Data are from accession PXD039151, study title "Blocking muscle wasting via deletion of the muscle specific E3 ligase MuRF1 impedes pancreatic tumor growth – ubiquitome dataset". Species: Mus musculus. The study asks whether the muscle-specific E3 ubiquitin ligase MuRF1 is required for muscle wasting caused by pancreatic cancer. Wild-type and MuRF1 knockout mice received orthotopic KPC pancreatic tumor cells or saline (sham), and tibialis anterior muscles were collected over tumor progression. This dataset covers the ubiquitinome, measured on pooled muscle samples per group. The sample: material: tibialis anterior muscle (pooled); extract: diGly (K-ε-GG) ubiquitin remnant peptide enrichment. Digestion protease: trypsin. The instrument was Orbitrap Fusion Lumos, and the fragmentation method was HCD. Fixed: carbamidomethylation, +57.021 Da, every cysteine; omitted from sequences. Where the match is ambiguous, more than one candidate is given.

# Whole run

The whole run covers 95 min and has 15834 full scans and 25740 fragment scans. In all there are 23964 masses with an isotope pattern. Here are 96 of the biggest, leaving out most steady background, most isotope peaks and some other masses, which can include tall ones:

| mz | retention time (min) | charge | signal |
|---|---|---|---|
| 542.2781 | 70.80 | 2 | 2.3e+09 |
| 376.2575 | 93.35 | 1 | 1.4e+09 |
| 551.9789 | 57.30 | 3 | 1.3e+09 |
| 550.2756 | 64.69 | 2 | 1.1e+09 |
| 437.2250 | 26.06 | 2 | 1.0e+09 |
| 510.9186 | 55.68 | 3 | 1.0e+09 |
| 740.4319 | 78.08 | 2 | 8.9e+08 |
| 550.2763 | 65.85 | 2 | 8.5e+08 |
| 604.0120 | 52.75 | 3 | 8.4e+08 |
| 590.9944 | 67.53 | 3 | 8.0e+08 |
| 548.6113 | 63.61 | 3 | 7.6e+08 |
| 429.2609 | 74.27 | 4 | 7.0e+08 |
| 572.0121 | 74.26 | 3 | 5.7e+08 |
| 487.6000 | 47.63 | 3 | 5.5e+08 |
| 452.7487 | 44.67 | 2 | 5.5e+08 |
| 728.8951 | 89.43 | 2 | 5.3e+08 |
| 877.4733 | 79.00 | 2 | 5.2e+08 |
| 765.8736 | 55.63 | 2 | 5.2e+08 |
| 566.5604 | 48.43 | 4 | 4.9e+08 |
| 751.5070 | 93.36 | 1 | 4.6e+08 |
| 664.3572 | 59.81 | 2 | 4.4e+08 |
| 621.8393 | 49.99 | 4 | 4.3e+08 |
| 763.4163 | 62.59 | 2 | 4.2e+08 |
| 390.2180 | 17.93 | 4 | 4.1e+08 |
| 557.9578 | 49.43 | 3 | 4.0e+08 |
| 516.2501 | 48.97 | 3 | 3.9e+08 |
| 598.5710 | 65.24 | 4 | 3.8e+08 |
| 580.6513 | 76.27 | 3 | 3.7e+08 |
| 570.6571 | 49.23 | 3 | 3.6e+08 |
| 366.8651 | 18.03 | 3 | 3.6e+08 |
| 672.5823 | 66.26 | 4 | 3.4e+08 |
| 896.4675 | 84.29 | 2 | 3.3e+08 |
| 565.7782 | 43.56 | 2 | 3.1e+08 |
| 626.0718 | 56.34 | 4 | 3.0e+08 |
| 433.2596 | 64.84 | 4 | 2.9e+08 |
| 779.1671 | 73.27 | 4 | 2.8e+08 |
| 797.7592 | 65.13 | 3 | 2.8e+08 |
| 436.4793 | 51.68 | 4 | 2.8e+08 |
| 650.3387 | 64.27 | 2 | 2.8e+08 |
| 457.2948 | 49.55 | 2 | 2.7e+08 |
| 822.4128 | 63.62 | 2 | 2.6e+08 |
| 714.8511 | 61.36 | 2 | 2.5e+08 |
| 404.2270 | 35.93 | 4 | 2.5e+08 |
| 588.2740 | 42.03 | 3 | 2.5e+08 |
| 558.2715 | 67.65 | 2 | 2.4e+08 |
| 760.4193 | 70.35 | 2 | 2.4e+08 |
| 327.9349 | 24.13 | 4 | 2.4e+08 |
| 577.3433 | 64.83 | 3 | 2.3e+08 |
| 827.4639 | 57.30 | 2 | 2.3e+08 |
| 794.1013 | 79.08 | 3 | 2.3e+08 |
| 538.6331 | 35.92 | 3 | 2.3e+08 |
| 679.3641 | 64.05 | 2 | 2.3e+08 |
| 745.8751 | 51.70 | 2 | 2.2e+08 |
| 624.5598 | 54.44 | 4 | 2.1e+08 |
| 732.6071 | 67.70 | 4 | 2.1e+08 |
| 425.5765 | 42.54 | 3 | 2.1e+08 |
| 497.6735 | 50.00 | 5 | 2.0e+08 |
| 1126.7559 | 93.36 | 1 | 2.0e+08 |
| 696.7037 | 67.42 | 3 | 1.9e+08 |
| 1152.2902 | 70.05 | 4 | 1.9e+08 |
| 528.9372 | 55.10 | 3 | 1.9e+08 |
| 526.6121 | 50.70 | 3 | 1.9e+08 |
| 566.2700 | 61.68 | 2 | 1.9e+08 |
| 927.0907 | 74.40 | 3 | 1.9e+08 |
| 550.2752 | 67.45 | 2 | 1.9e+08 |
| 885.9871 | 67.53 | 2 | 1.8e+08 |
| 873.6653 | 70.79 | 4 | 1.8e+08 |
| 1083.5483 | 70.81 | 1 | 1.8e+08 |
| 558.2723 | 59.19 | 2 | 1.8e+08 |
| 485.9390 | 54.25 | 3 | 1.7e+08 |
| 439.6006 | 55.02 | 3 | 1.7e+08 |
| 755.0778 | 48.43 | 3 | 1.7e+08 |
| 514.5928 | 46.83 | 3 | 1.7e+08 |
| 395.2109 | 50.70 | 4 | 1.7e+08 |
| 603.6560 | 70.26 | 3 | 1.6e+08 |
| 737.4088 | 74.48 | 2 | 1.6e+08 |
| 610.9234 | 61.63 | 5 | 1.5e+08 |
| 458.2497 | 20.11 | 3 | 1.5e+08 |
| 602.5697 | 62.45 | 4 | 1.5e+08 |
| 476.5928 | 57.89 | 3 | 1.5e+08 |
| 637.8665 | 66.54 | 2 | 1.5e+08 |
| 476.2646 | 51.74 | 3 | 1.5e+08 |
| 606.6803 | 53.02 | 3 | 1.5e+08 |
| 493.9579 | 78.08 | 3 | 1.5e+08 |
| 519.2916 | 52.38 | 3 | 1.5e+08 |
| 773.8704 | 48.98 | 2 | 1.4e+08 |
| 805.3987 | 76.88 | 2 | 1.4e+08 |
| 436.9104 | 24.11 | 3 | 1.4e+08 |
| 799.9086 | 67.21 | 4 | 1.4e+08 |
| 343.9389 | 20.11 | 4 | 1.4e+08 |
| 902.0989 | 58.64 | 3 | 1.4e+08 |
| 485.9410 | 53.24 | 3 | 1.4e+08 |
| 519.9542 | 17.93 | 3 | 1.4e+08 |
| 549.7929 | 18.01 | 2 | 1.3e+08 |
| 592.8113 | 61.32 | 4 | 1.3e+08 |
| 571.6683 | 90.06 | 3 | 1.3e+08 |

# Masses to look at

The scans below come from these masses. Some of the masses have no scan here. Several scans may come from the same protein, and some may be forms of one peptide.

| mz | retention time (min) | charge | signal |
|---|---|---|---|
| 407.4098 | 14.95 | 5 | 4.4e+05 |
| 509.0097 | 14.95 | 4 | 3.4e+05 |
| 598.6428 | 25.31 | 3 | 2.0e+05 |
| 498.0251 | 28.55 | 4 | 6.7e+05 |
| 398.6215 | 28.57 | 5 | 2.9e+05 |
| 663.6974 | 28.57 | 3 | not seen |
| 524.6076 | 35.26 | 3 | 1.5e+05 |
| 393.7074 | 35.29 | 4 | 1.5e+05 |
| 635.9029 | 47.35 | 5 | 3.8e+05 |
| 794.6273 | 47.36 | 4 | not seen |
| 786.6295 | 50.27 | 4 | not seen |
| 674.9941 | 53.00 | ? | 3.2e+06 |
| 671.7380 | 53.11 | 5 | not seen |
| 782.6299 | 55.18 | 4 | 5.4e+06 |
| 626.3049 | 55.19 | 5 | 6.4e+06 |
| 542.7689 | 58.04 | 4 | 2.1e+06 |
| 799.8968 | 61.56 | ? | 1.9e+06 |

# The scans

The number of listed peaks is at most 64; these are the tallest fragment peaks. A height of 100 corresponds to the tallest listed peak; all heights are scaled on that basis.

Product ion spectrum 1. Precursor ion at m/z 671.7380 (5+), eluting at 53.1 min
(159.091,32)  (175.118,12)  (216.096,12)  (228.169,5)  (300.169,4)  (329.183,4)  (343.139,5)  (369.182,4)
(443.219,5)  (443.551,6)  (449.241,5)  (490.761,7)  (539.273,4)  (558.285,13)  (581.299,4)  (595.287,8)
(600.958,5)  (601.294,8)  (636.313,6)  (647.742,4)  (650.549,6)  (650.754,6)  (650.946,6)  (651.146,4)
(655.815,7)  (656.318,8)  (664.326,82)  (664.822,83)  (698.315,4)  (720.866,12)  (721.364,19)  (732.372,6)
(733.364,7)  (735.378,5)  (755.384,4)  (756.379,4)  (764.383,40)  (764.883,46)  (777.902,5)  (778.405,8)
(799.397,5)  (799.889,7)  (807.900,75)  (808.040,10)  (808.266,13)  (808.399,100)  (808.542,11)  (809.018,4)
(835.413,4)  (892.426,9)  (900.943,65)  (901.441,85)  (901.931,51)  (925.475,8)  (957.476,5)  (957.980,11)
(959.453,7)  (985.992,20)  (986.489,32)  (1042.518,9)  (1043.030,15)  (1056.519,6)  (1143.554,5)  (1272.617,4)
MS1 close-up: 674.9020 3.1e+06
Fragment annotation:
- y1 +R, 175.118
- y3 +HH, 449.241
- y5 +HF, 733.364
- y7 +PE, 959.453
- y8(2+) +R, 558.285
- y10(2+) +PD, 664.326
- y10(3+), 443.219
- y11(2+) +I, 720.866
- y12(2+) +S, 764.383
- y13(2+) +S, 807.900
- y14(2+) +W, 900.943
- y14(3+), 600.958
- y15(2+) +I, 957.476
- y16(2+) +G, 985.992
- y17(2+) +L, 1042.518
- b2 +VK, 228.169
- b7, 925.475
- b8 +M, 1056.519
- b9 +S, 1143.554
- b10(2+) +Q, 636.313
- b12(2+) +LG, 721.364
- b13(2+) +I, 777.902
- b16(2+) +WSS, 957.980
- b20(3+), 799.397
- y10-NH3(2+), 655.815
- y12-H2O(2+), 755.384
- y14-NH3(2+), 892.426
- internal SQ, 216.096
- internal IW, 300.169
- internal SQL, 329.183
- internal PDRPE, 595.287
- immonium W, 159.091
- y10(3+) 13C, 443.551
- y14(3+) 13C, 601.294
- y10-NH3(2+) 13C, 656.318
- y10(2+) 13C, 664.822
- y12(2+) 13C, 764.883
- b13(2+) 13C, 778.405
- y13(2+) 13C, 808.399
- y14(2+) 13C, 901.441
- y16(2+) 13C, 986.489
Call: VKYKENYMSQLGIWSSIPDRPEHFHHR
Certainty: 0.99

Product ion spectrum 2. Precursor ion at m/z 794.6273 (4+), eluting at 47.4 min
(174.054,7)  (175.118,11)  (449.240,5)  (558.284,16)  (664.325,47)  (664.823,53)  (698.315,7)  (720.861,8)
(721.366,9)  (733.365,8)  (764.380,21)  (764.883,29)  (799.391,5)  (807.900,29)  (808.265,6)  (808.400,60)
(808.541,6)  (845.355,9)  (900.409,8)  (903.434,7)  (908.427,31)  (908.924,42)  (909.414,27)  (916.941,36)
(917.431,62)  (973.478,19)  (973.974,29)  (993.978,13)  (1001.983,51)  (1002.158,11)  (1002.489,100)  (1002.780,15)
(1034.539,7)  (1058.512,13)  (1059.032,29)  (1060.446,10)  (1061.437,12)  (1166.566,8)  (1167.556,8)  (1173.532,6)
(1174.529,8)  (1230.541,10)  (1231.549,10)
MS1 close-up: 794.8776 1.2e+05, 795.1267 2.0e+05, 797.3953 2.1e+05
Relative to scan 1, the neutral mass is about 179.17 Da lighter. Recurring here: scan 1's y1, y3, y5, y8(2+), y10(2+), y11(2+), y12(2+) and y13(2+).
Fragment annotation:
- y1 +R, 175.118
- y3 +HH, 449.240
- y5 +HF, 733.365
- y8(2+) +RPE, 558.284
- y10(2+) +PD, 664.325
- y11(2+) +I, 720.861
- y12(2+) +S, 764.380
- y13(2+) +S, 807.900
- y14(2+) +W[+31.9898], 916.941
- y15(2+) +I, 973.478
- y16(2+) +G, 1001.983
- y17(2+) +L, 1058.512
- b5, 698.315
- b6 +M[+15.9949], 845.355
- b8 +SQ, 1060.446
- b9 +L, 1173.532
- b10 +G, 1230.541
- y13-NH3(2+), 799.391
- y14-NH3(2+), 908.427
- y10(2+) 13C, 664.823
- y11(2+) 13C, 721.366
- y12(2+) 13C, 764.883
- y14-NH3(2+) 13C, 908.924
- y15(2+) 13C, 973.974
- y16(2+) 13C, 1002.489
- b9 13C, 1174.529
- b10 13C, 1231.549
Call: YKENYM[+15.9949]SQLGIW[+31.9898]SSIPDRPEHFHHR
Certainty: 0.90

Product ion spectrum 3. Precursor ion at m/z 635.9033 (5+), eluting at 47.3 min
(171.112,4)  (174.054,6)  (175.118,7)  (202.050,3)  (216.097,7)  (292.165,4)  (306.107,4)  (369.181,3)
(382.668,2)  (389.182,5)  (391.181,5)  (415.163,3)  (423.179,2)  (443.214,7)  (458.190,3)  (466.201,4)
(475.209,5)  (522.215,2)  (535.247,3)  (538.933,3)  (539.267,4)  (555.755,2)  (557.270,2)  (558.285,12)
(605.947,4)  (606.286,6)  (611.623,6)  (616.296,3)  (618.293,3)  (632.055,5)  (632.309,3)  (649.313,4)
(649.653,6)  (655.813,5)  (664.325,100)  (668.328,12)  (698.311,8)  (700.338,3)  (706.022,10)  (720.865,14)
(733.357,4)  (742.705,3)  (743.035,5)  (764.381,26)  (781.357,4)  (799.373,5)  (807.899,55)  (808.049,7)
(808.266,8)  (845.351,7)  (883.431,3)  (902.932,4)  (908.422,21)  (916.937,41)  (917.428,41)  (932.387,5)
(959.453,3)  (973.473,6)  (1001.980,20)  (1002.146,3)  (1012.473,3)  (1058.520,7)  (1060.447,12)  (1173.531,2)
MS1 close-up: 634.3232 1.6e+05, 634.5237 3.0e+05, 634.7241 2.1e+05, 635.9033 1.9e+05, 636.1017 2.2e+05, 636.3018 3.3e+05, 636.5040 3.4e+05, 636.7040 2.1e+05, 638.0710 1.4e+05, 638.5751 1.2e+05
Same neutral mass as scan 2, in a different charge state and at about the same time. Recurring here: scan 2's y8(2+), y10(2+), y11(2+), y12(2+), y13(2+), y14(2+), y16(2+) and y17(2+).
Fragment annotation:
- y1 +R, 175.118
- y5, 733.357
- y7 +PE, 959.453
- y8(2+) +R, 558.285
- y10(2+) +PD, 664.325
- y10(3+), 443.214
- y11(2+) +I, 720.865
- y12(2+) +S, 764.381
- y13(2+) +S, 807.899
- y13(3+), 538.933
- y14(2+) +W[+31.9898], 916.937
- y14(3+), 611.623
- y15(3+) +I, 649.313
- y16(2+) +G, 1001.980
- y16(3+), 668.328
- y17(2+) +L, 1058.520
- y17(3+), 706.022
- b2 +YK, 292.165
- b4 +EN, 535.247
- b5 +Y, 698.311
- b6 +M[+15.9949], 845.351
- b6(2+), 423.179
- b7 +S, 932.387
- b8 +Q, 1060.447
- b9 +L, 1173.531
- b12(2+) +GIW[+31.9898], 781.357
- b16(2+), 973.473
- y10-NH3(2+), 655.813
- y13-NH3(2+), 799.373
- y14-NH3(2+), 908.422
- b7-NH3(2+), 458.190
- b8-NH3(2+), 522.215
- parent-H2O(5+), 632.309
- internal LG, 171.112
- internal SQ, 216.097
- internal W[+31.9898]S, 306.107
- internal GIW[+31.9898], 389.182
- y13(3+) 13C, 539.267
- y15(3+) 13C, 649.653
Call: YKENYM[+15.9949]SQLGIW[+31.9898]SSIPDRPEHFHHR
Certainty: 0.90

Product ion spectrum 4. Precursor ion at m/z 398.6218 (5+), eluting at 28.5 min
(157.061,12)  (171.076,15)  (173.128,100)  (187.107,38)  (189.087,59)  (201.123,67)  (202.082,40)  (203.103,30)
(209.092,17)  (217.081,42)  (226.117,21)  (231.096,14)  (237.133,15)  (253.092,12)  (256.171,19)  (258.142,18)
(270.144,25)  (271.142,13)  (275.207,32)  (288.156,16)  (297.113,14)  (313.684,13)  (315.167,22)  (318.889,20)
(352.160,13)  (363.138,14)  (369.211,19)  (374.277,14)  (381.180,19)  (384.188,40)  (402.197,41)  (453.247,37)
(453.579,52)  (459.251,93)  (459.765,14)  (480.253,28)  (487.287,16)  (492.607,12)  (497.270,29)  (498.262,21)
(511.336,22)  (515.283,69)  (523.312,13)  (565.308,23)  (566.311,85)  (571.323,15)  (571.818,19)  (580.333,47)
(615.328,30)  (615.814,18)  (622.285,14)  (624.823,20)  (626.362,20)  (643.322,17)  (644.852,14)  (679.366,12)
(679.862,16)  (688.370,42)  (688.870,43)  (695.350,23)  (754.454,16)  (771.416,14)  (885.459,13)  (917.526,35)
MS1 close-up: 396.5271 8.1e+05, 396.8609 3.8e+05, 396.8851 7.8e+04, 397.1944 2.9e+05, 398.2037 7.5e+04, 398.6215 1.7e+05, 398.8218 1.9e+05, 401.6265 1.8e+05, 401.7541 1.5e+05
Fragment annotation:
- y2 +KK, 275.207
- y3 +V, 374.277
- y4 +H, 511.336
- y4(2+), 256.171
- y5 +D, 626.362
- y5(2+), 313.684
- y6 +K, 754.454
- y7 +Y, 917.526
- y8(2+) +K, 523.312
- y9(2+) +N, 580.333
- y10(2+) +E, 644.852
- y11(2+) +S, 688.370
- y11(3+), 459.251
- b2 +TV, 201.123
- b3 +S, 288.156
- b4 +N, 402.197
- b5 +L, 515.283
- y9-H2O(2+), 571.323
- y9-NH3(2+), 571.818
- y11-H2O(2+), 679.366
- y11-NH3(2+), 679.862
- b3-H2O, 270.144
- b4-H2O, 384.188
- b5-H2O, 497.270
- b5-NH3, 498.262
- a2, 173.128
- a5, 487.287
- internal VS, 187.107
- internal SE-CO, 189.087
- internal SN, 202.082
- internal SE, 217.081
- internal HV, 237.133
- internal DH, 253.092
- internal SNL, 315.167
- internal DHV, 352.160
- y11(2+) 13C, 688.870
Call: TVSNLVSENKYKDHVKK
Certainty: 0.99

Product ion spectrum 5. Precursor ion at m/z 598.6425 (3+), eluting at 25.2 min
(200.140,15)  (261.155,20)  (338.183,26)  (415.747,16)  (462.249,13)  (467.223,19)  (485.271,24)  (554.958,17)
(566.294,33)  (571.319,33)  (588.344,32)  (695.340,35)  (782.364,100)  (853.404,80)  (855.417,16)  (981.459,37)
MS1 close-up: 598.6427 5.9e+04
Fragment annotation:
- y2 +YR, 338.183
- y3 +E, 467.223
- y4 +V, 566.294
- y5 +E, 695.340
- y6 +S, 782.364
- y7 +A, 853.404
- y8 +Q, 981.459
- b2 +KA, 200.140
- b6, 571.319
- b8-H2O(2+), 462.249
Call: KATQAAK[+114.0429]QASEVEYR
Certainty: 0.98

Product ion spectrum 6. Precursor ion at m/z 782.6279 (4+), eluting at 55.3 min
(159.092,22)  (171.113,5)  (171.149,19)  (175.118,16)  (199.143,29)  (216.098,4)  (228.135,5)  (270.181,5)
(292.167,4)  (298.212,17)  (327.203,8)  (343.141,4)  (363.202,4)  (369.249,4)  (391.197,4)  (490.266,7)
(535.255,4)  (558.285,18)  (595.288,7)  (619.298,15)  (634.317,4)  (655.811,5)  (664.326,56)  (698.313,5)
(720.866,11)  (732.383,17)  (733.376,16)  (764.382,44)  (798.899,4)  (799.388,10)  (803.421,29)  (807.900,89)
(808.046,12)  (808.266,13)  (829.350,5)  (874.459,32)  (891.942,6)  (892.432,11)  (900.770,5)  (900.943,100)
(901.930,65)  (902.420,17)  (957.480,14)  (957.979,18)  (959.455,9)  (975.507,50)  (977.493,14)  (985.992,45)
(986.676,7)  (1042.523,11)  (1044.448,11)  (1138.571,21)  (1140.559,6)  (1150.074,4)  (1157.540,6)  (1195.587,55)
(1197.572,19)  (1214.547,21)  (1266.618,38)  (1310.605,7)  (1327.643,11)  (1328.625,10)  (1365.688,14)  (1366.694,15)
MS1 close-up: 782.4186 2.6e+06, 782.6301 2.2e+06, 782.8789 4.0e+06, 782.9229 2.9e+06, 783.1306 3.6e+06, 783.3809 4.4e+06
Compared with scan 1, the neutral mass is about 227.17 Da lighter. Recurring here: scan 1's y7, y8(2+), y11(2+), y12(2+), y13(2+), y15(2+), y16(2+) and y17(2+). Moved by the same mass, divided by the ion's charge: that scan's b7 to 698.313 (b5 here), b8 to 829.350 (b6 here), b13(2+) to 664.326 (b11(2+) here).
Fragment annotation:
- y1 +R, 175.118
- y5, 733.376
- y7 +PE, 959.455
- y8(2+) +R, 558.285
- y11(2+) +IPD, 720.866
- y12(2+) +S, 764.382
- y13(2+) +S, 807.900
- y15(2+) +IW, 957.480
- y16(2+) +G, 985.992
- y17(2+) +L, 1042.523
- y19(2+) +SQ, 1150.074
- b2 +YK, 292.167
- b4 +EN, 535.255
- b5 +Y, 698.313
- b6 +M, 829.350
- b8 +SQ, 1044.448
- b9 +L, 1157.540
- b10 +G, 1214.547
- b11 +I, 1327.643
- b11(2+), 664.326
- b15(2+), 900.943
- b21(2+), 1266.618
- y13-H2O(2+), 798.899
- y13-NH3(2+), 799.388
- y16-NH3(2+), 977.493
- b11-NH3, 1310.605
- b11-NH3(2+), 655.811
- b15-H2O(2+), 891.942
- b15-NH3(2+), 892.432
- internal LG, 171.113
- internal SQ, 216.098
- internal PDRPE, 595.288
- immonium W, 159.092
- y15(2+) 13C, 957.979
Call: YKENYMSQLGIWSSIPDRPEHFHHR
Certainty: 0.99
Looks chimeric with: VVVAGYTAALNCAVR/2 at m/z 782.42, with b2 199.143, b3 298.212, b4 369.249, y5 619.298, y6 732.383, y7 803.421, y8 874.459, y9 975.507, y10 1138.571, y11 1195.587

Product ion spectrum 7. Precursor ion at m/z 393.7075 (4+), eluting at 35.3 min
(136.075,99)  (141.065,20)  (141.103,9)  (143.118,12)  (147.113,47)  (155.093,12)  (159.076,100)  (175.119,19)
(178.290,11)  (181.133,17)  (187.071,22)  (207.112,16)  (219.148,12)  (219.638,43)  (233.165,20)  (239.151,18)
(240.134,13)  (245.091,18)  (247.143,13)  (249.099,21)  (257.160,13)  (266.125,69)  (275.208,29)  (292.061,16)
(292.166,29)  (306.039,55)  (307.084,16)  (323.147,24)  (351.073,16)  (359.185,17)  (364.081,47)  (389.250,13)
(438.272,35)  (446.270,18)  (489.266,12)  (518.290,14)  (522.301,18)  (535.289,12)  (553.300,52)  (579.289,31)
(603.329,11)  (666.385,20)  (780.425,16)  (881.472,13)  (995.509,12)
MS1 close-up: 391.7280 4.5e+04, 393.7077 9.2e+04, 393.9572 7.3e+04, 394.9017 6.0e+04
Fragment annotation:
- y1 +K, 147.113
- y2 +K, 275.208
- y3 +Y, 438.272
- y3(2+), 219.638
- y4 +D, 553.300
- y5 +L, 666.385
- y6 +N, 780.425
- y7 +T, 881.472
- y8 +N, 995.509
- b2 +DA, 187.071
- y4-H2O, 535.289
- y10-NH3(2+), 603.329
- a2, 159.076
- internal YK, 292.166
- immonium Y, 136.075
Call: DAYKVNTNLDYKK
Certainty: 0.99

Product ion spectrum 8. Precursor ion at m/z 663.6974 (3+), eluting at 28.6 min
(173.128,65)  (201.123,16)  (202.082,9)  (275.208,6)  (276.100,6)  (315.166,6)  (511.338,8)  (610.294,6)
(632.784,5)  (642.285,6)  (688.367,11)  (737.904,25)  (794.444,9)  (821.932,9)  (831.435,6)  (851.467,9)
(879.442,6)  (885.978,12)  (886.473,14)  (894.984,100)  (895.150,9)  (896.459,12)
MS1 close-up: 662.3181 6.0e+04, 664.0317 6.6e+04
Same neutral mass as scan 4, at another charge and at about the same time. Shared peaks include that scan's b2, y2, y4 and y11(2+).
Fragment annotation:
- y2 +KK, 275.208
- y4 +HV, 511.338
- y11(2+), 688.367
- y12(2+) +V, 737.904
- y13(2+) +L, 794.444
- y14(2+) +N, 851.467
- y15(2+) +S, 894.984
- b2 +TV, 201.123
- y15-H2O(2+), 885.978
- y15-NH3(2+), 886.473
- a2, 173.128
- internal SN, 202.082
- internal SNL, 315.166
Call: TVSNLVSENKYKDHVKK
Certainty: 0.90

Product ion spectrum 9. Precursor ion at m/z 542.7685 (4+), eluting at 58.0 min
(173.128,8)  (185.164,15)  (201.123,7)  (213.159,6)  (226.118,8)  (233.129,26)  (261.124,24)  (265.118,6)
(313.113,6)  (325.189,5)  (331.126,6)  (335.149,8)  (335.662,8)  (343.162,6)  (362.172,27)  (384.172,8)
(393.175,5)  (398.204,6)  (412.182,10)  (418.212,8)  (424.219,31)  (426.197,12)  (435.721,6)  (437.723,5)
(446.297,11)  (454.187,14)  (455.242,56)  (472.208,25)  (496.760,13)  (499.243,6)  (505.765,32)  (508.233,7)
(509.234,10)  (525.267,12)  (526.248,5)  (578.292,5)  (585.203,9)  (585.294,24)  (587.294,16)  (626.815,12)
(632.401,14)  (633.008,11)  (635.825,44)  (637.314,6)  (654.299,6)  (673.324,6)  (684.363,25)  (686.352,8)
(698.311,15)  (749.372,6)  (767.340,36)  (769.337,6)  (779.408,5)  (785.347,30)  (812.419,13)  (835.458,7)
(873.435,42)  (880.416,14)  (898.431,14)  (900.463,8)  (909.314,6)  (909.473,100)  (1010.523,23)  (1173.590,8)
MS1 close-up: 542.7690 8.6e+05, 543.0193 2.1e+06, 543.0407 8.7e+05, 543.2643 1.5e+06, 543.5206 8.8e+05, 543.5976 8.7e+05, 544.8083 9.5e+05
Fragment annotation:
- y2 +CR, 335.149
- y3 +H, 472.208
- y4 +L, 585.294
- y5 +V, 684.363
- y6 +Q, 812.419
- y7 +P, 909.473
- y7(2+), 455.242
- y8 +T, 1010.523
- y8(2+), 505.765
- y9 +Y, 1173.590
- y9(2+), 587.294
- y10(2+) +P, 635.825
- y10(3+), 424.219
- b4, 454.187
- b6 +MI, 698.311
- b7 +S, 785.347
- b7(2+), 393.175
- b8 +L, 898.431
- y6-NH3(2+), 398.204
- y8-H2O(2+), 496.760
- y9-H2O(2+), 578.292
- y10-H2O(2+), 626.815
- b7-H2O, 767.340
- b7-H2O(2+), 384.172
- b8-H2O, 880.416
- internal IS-CO, 173.128
- internal VL-CO, 185.164
- internal IS, 201.123
- internal VL, 213.159
- internal PQ, 226.118
- internal PY-CO, 233.129
- internal PY, 261.124
- internal YT, 265.118
- internal PQV, 325.189
- internal PYT, 362.172
- internal PYTPQV, 686.352
Call: MQGHMISLPYTPQVLHCR
Certainty: 0.99

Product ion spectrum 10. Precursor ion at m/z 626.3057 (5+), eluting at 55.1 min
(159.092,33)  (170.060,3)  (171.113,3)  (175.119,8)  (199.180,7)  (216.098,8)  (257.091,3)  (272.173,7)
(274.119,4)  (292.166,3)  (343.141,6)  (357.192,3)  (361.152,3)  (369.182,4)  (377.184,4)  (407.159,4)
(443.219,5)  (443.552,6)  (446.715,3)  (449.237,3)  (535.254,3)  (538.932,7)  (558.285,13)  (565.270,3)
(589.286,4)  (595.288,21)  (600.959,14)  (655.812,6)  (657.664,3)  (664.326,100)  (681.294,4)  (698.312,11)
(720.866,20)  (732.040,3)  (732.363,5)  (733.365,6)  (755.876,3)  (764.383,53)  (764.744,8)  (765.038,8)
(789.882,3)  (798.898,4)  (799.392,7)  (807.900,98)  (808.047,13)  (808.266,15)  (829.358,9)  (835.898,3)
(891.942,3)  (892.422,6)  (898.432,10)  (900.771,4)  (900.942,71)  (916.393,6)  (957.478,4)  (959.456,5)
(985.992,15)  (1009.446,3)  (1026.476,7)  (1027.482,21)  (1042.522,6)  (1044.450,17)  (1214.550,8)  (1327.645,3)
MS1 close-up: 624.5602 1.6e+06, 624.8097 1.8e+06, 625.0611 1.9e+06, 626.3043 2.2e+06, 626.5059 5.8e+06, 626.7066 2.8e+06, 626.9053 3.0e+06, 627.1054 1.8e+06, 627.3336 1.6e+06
The same neutral mass as scan 6, at another charge and at about the same time. Recurring here: scan 6's y7, y8(2+), y11(2+), y12(2+), y13(2+), y15(2+), y16(2+) and y17(2+).
Fragment annotation:
- y1 +R, 175.119
- y3 +HH, 449.237
- y5 +HF, 733.365
- y7 +PE, 959.456
- y8(2+) +R, 558.285
- y10(3+) +PD, 443.219
- y11(2+) +I, 720.866
- y12(2+) +S, 764.383
- y13(2+) +S, 807.900
- y13(3+), 538.932
- y14(3+) +W, 600.959
- y15(2+) +I, 957.478
- y16(2+) +G, 985.992
- y16(3+), 657.664
- y17(2+) +L, 1042.522
- b2 +YK, 292.166
- b4 +EN, 535.254
- b5 +Y, 698.312
- b6 +M, 829.358
- b7 +S, 916.393
- b8 +Q, 1044.450
- b10 +LG, 1214.550
- b11 +I, 1327.645
- b11(2+), 664.326
- b15(2+), 900.942
- y12-NH3(2+), 755.876
- y13-H2O(2+), 798.898
- y13-NH3(2+), 799.392
- b5-NH3, 681.294
- b11-NH3(2+), 655.812
- b15-H2O(2+), 891.942
- b15-NH3(2+), 892.422
- internal LG, 171.113
- internal SQ, 216.098
- internal WS, 274.119
- internal WSS-H2O, 343.141
- internal GIW, 357.192
- internal WSS, 361.152
- internal ENY, 407.159
- internal PDRPE, 595.288
- immonium W, 159.092
- y10(3+) 13C, 443.552
Call: YKENYMSQLGIWSSIPDRPEHFHHR
Certainty: 0.99

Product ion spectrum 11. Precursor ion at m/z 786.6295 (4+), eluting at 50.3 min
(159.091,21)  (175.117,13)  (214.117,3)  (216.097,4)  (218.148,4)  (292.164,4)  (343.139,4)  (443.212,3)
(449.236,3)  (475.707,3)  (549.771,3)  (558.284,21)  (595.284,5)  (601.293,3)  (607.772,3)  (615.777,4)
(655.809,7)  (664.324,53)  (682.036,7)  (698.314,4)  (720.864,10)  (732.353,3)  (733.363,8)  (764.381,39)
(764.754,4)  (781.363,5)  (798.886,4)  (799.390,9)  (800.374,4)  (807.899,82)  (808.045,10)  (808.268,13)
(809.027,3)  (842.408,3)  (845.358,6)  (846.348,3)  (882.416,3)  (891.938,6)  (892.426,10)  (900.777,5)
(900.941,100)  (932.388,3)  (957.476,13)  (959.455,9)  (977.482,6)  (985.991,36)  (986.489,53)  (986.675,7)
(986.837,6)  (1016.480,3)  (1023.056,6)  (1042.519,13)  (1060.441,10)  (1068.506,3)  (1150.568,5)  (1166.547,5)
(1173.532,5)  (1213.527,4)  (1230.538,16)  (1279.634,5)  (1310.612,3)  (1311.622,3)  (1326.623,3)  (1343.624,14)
Relative to scan 10, the neutral mass is about 16.00 Da heavier. Shared peaks include that scan's y7, y8(2+), y10(3+), y11(2+), y12(2+), y13(2+), y16(2+) and y17(2+). Moved by the same mass: scan 10's b6 to 845.358, b7 to 932.388, b8 to 1060.441, b10 to 1230.538, b11 to 1343.624.
Fragment annotation:
- y1 +R, 175.117
- y3 +HH, 449.236
- y5 +HF, 733.363
- y7 +PE, 959.455
- y8(2+) +R, 558.284
- y10(2+) +PD, 664.324
- y10(3+), 443.212
- y11(2+) +I, 720.864
- y12(2+) +S, 764.381
- y13(2+) +S, 807.899
- y14(2+) +W, 900.941
- y16(2+) +GI, 985.991
- y17(2+) +L, 1042.519
- b2 +YK, 292.164
- b5 +ENY, 698.314
- b6 +M[+15.9949], 845.358
- b7 +S, 932.388
- b8 +Q, 1060.441
- b9 +L, 1173.532
- b10 +G, 1230.538
- b10(2+), 615.777
- b11 +I, 1343.624
- b16(2+), 957.476
- y8-NH3(2+), 549.771
- y10-NH3, 1310.612
- y10-NH3(2+), 655.809
- y13-H2O(2+), 798.886
- y13-NH3(2+), 799.390
- y14-H2O(2+), 891.938
- y14-NH3(2+), 892.426
- y16-NH3(2+), 977.482
- b10-CH4SO, 1166.547
- b10-NH3, 1213.527
- b11-CH4SO, 1279.634
- b11-NH3, 1326.623
- b13-NH3(2+), 800.374
- internal SQ, 216.097
- internal PDRPE, 595.284
- immonium W, 159.091
- y16(2+) 13C, 986.489
- y10-NH3 13C, 1311.622
Call: YKENYM[+15.9949]SQLGIWSSIPDRPEHFHHR
Certainty: 0.99

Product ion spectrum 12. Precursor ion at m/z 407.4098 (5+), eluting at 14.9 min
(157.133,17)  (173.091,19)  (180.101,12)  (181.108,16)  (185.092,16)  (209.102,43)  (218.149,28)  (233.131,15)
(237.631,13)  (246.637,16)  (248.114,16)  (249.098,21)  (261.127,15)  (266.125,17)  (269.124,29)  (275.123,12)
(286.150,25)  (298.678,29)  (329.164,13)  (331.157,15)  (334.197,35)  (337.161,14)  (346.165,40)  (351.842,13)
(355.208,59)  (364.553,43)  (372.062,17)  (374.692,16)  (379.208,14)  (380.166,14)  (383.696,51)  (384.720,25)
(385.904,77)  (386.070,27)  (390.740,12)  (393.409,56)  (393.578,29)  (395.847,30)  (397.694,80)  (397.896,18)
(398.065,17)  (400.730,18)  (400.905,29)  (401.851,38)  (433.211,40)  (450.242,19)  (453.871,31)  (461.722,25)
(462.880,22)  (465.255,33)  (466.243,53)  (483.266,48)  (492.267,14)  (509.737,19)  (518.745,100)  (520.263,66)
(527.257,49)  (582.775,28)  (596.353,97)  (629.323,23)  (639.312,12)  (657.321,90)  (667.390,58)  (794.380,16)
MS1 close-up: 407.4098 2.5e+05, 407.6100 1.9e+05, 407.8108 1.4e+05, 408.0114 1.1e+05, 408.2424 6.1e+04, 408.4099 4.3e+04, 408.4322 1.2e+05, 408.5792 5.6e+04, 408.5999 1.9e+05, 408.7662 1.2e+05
Fragment annotation:
- y2 +AK, 218.149
- y3 +H, 355.208
- y4 +Q, 483.266
- y5 +L, 596.353
- y5(2+), 298.678
- y6 +A, 667.390
- y6(2+), 334.197
- y7(2+) +T, 384.720
- b2 +ER, 286.150
- b4 +PH, 520.263
- b5 +H, 657.321
- b5(2+), 329.164
- b6 +H, 794.380
- b6(2+), 397.694
- b7(2+) +A, 433.211
- b8(2+) +G, 461.722
- b9(2+) +N, 518.745
- b9(3+), 346.165
- b10(2+) +Q, 582.775
- y4-H2O, 465.255
- y4-NH3, 466.243
- b2-NH3, 269.124
- b5-H2O, 639.312
- b9-H2O(2+), 509.737
- a4, 492.267
- a5, 629.323
- internal TA, 173.091
- internal HA-CO, 181.108
- internal HA, 209.102
- internal QH, 266.125
- internal HH, 275.123
- internal QHA, 337.161
- internal LQH, 379.208
- internal HAGN, 380.166
- internal ALQH, 450.242
Call: ERPHHHAGNQTTALQHAK
Certainty: 0.99

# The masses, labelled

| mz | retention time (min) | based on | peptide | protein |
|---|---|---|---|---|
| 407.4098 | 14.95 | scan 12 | ERPHHHAGNQTTALQHAK | Neb |
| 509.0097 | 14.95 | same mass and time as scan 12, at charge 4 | ERPHHHAGNQTTALQHAK | Neb |
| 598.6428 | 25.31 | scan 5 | KATQAAK[+114.0429]QASEVEYR | Neb |
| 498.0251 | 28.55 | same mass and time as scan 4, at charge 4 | TVSNLVSENKYKDHVKK | Neb |
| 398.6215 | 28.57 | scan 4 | TVSNLVSENKYKDHVKK | Neb |
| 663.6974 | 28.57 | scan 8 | TVSNLVSENKYKDHVKK | Neb |
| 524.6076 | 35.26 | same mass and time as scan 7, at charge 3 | DAYKVNTNLDYKK | Neb |
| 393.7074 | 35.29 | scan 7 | DAYKVNTNLDYKK | Neb |
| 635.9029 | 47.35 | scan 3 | YKENYM[+15.9949]SQLGIW[+31.9898]SSIPDRPEHFHHR | Neb |
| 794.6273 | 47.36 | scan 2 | YKENYM[+15.9949]SQLGIW[+31.9898]SSIPDRPEHFHHR | Neb |
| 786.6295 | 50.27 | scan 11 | YKENYM[+15.9949]SQLGIWSSIPDRPEHFHHR | Neb |
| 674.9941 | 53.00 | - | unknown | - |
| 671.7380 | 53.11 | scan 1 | VKYKENYMSQLGIWSSIPDRPEHFHHR | Neb |
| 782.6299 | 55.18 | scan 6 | YKENYMSQLGIWSSIPDRPEHFHHR | Neb |
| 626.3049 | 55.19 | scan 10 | YKENYMSQLGIWSSIPDRPEHFHHR | Neb |
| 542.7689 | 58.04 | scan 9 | MQGHMISLPYTPQVLHCR | Neb |
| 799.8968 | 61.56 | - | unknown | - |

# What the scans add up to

- Scans 1, 2, 3, 4, 5, 6, 7, 8, 9, 10, 11 and 12: 7 peptides of Nebulin (Neb, A0A571BF58). These scans cover residues 5787-5804, 5927-5944, 6023-6049, 6296-6308, 6401-6417 and 6506-6520 of its 7523 residues.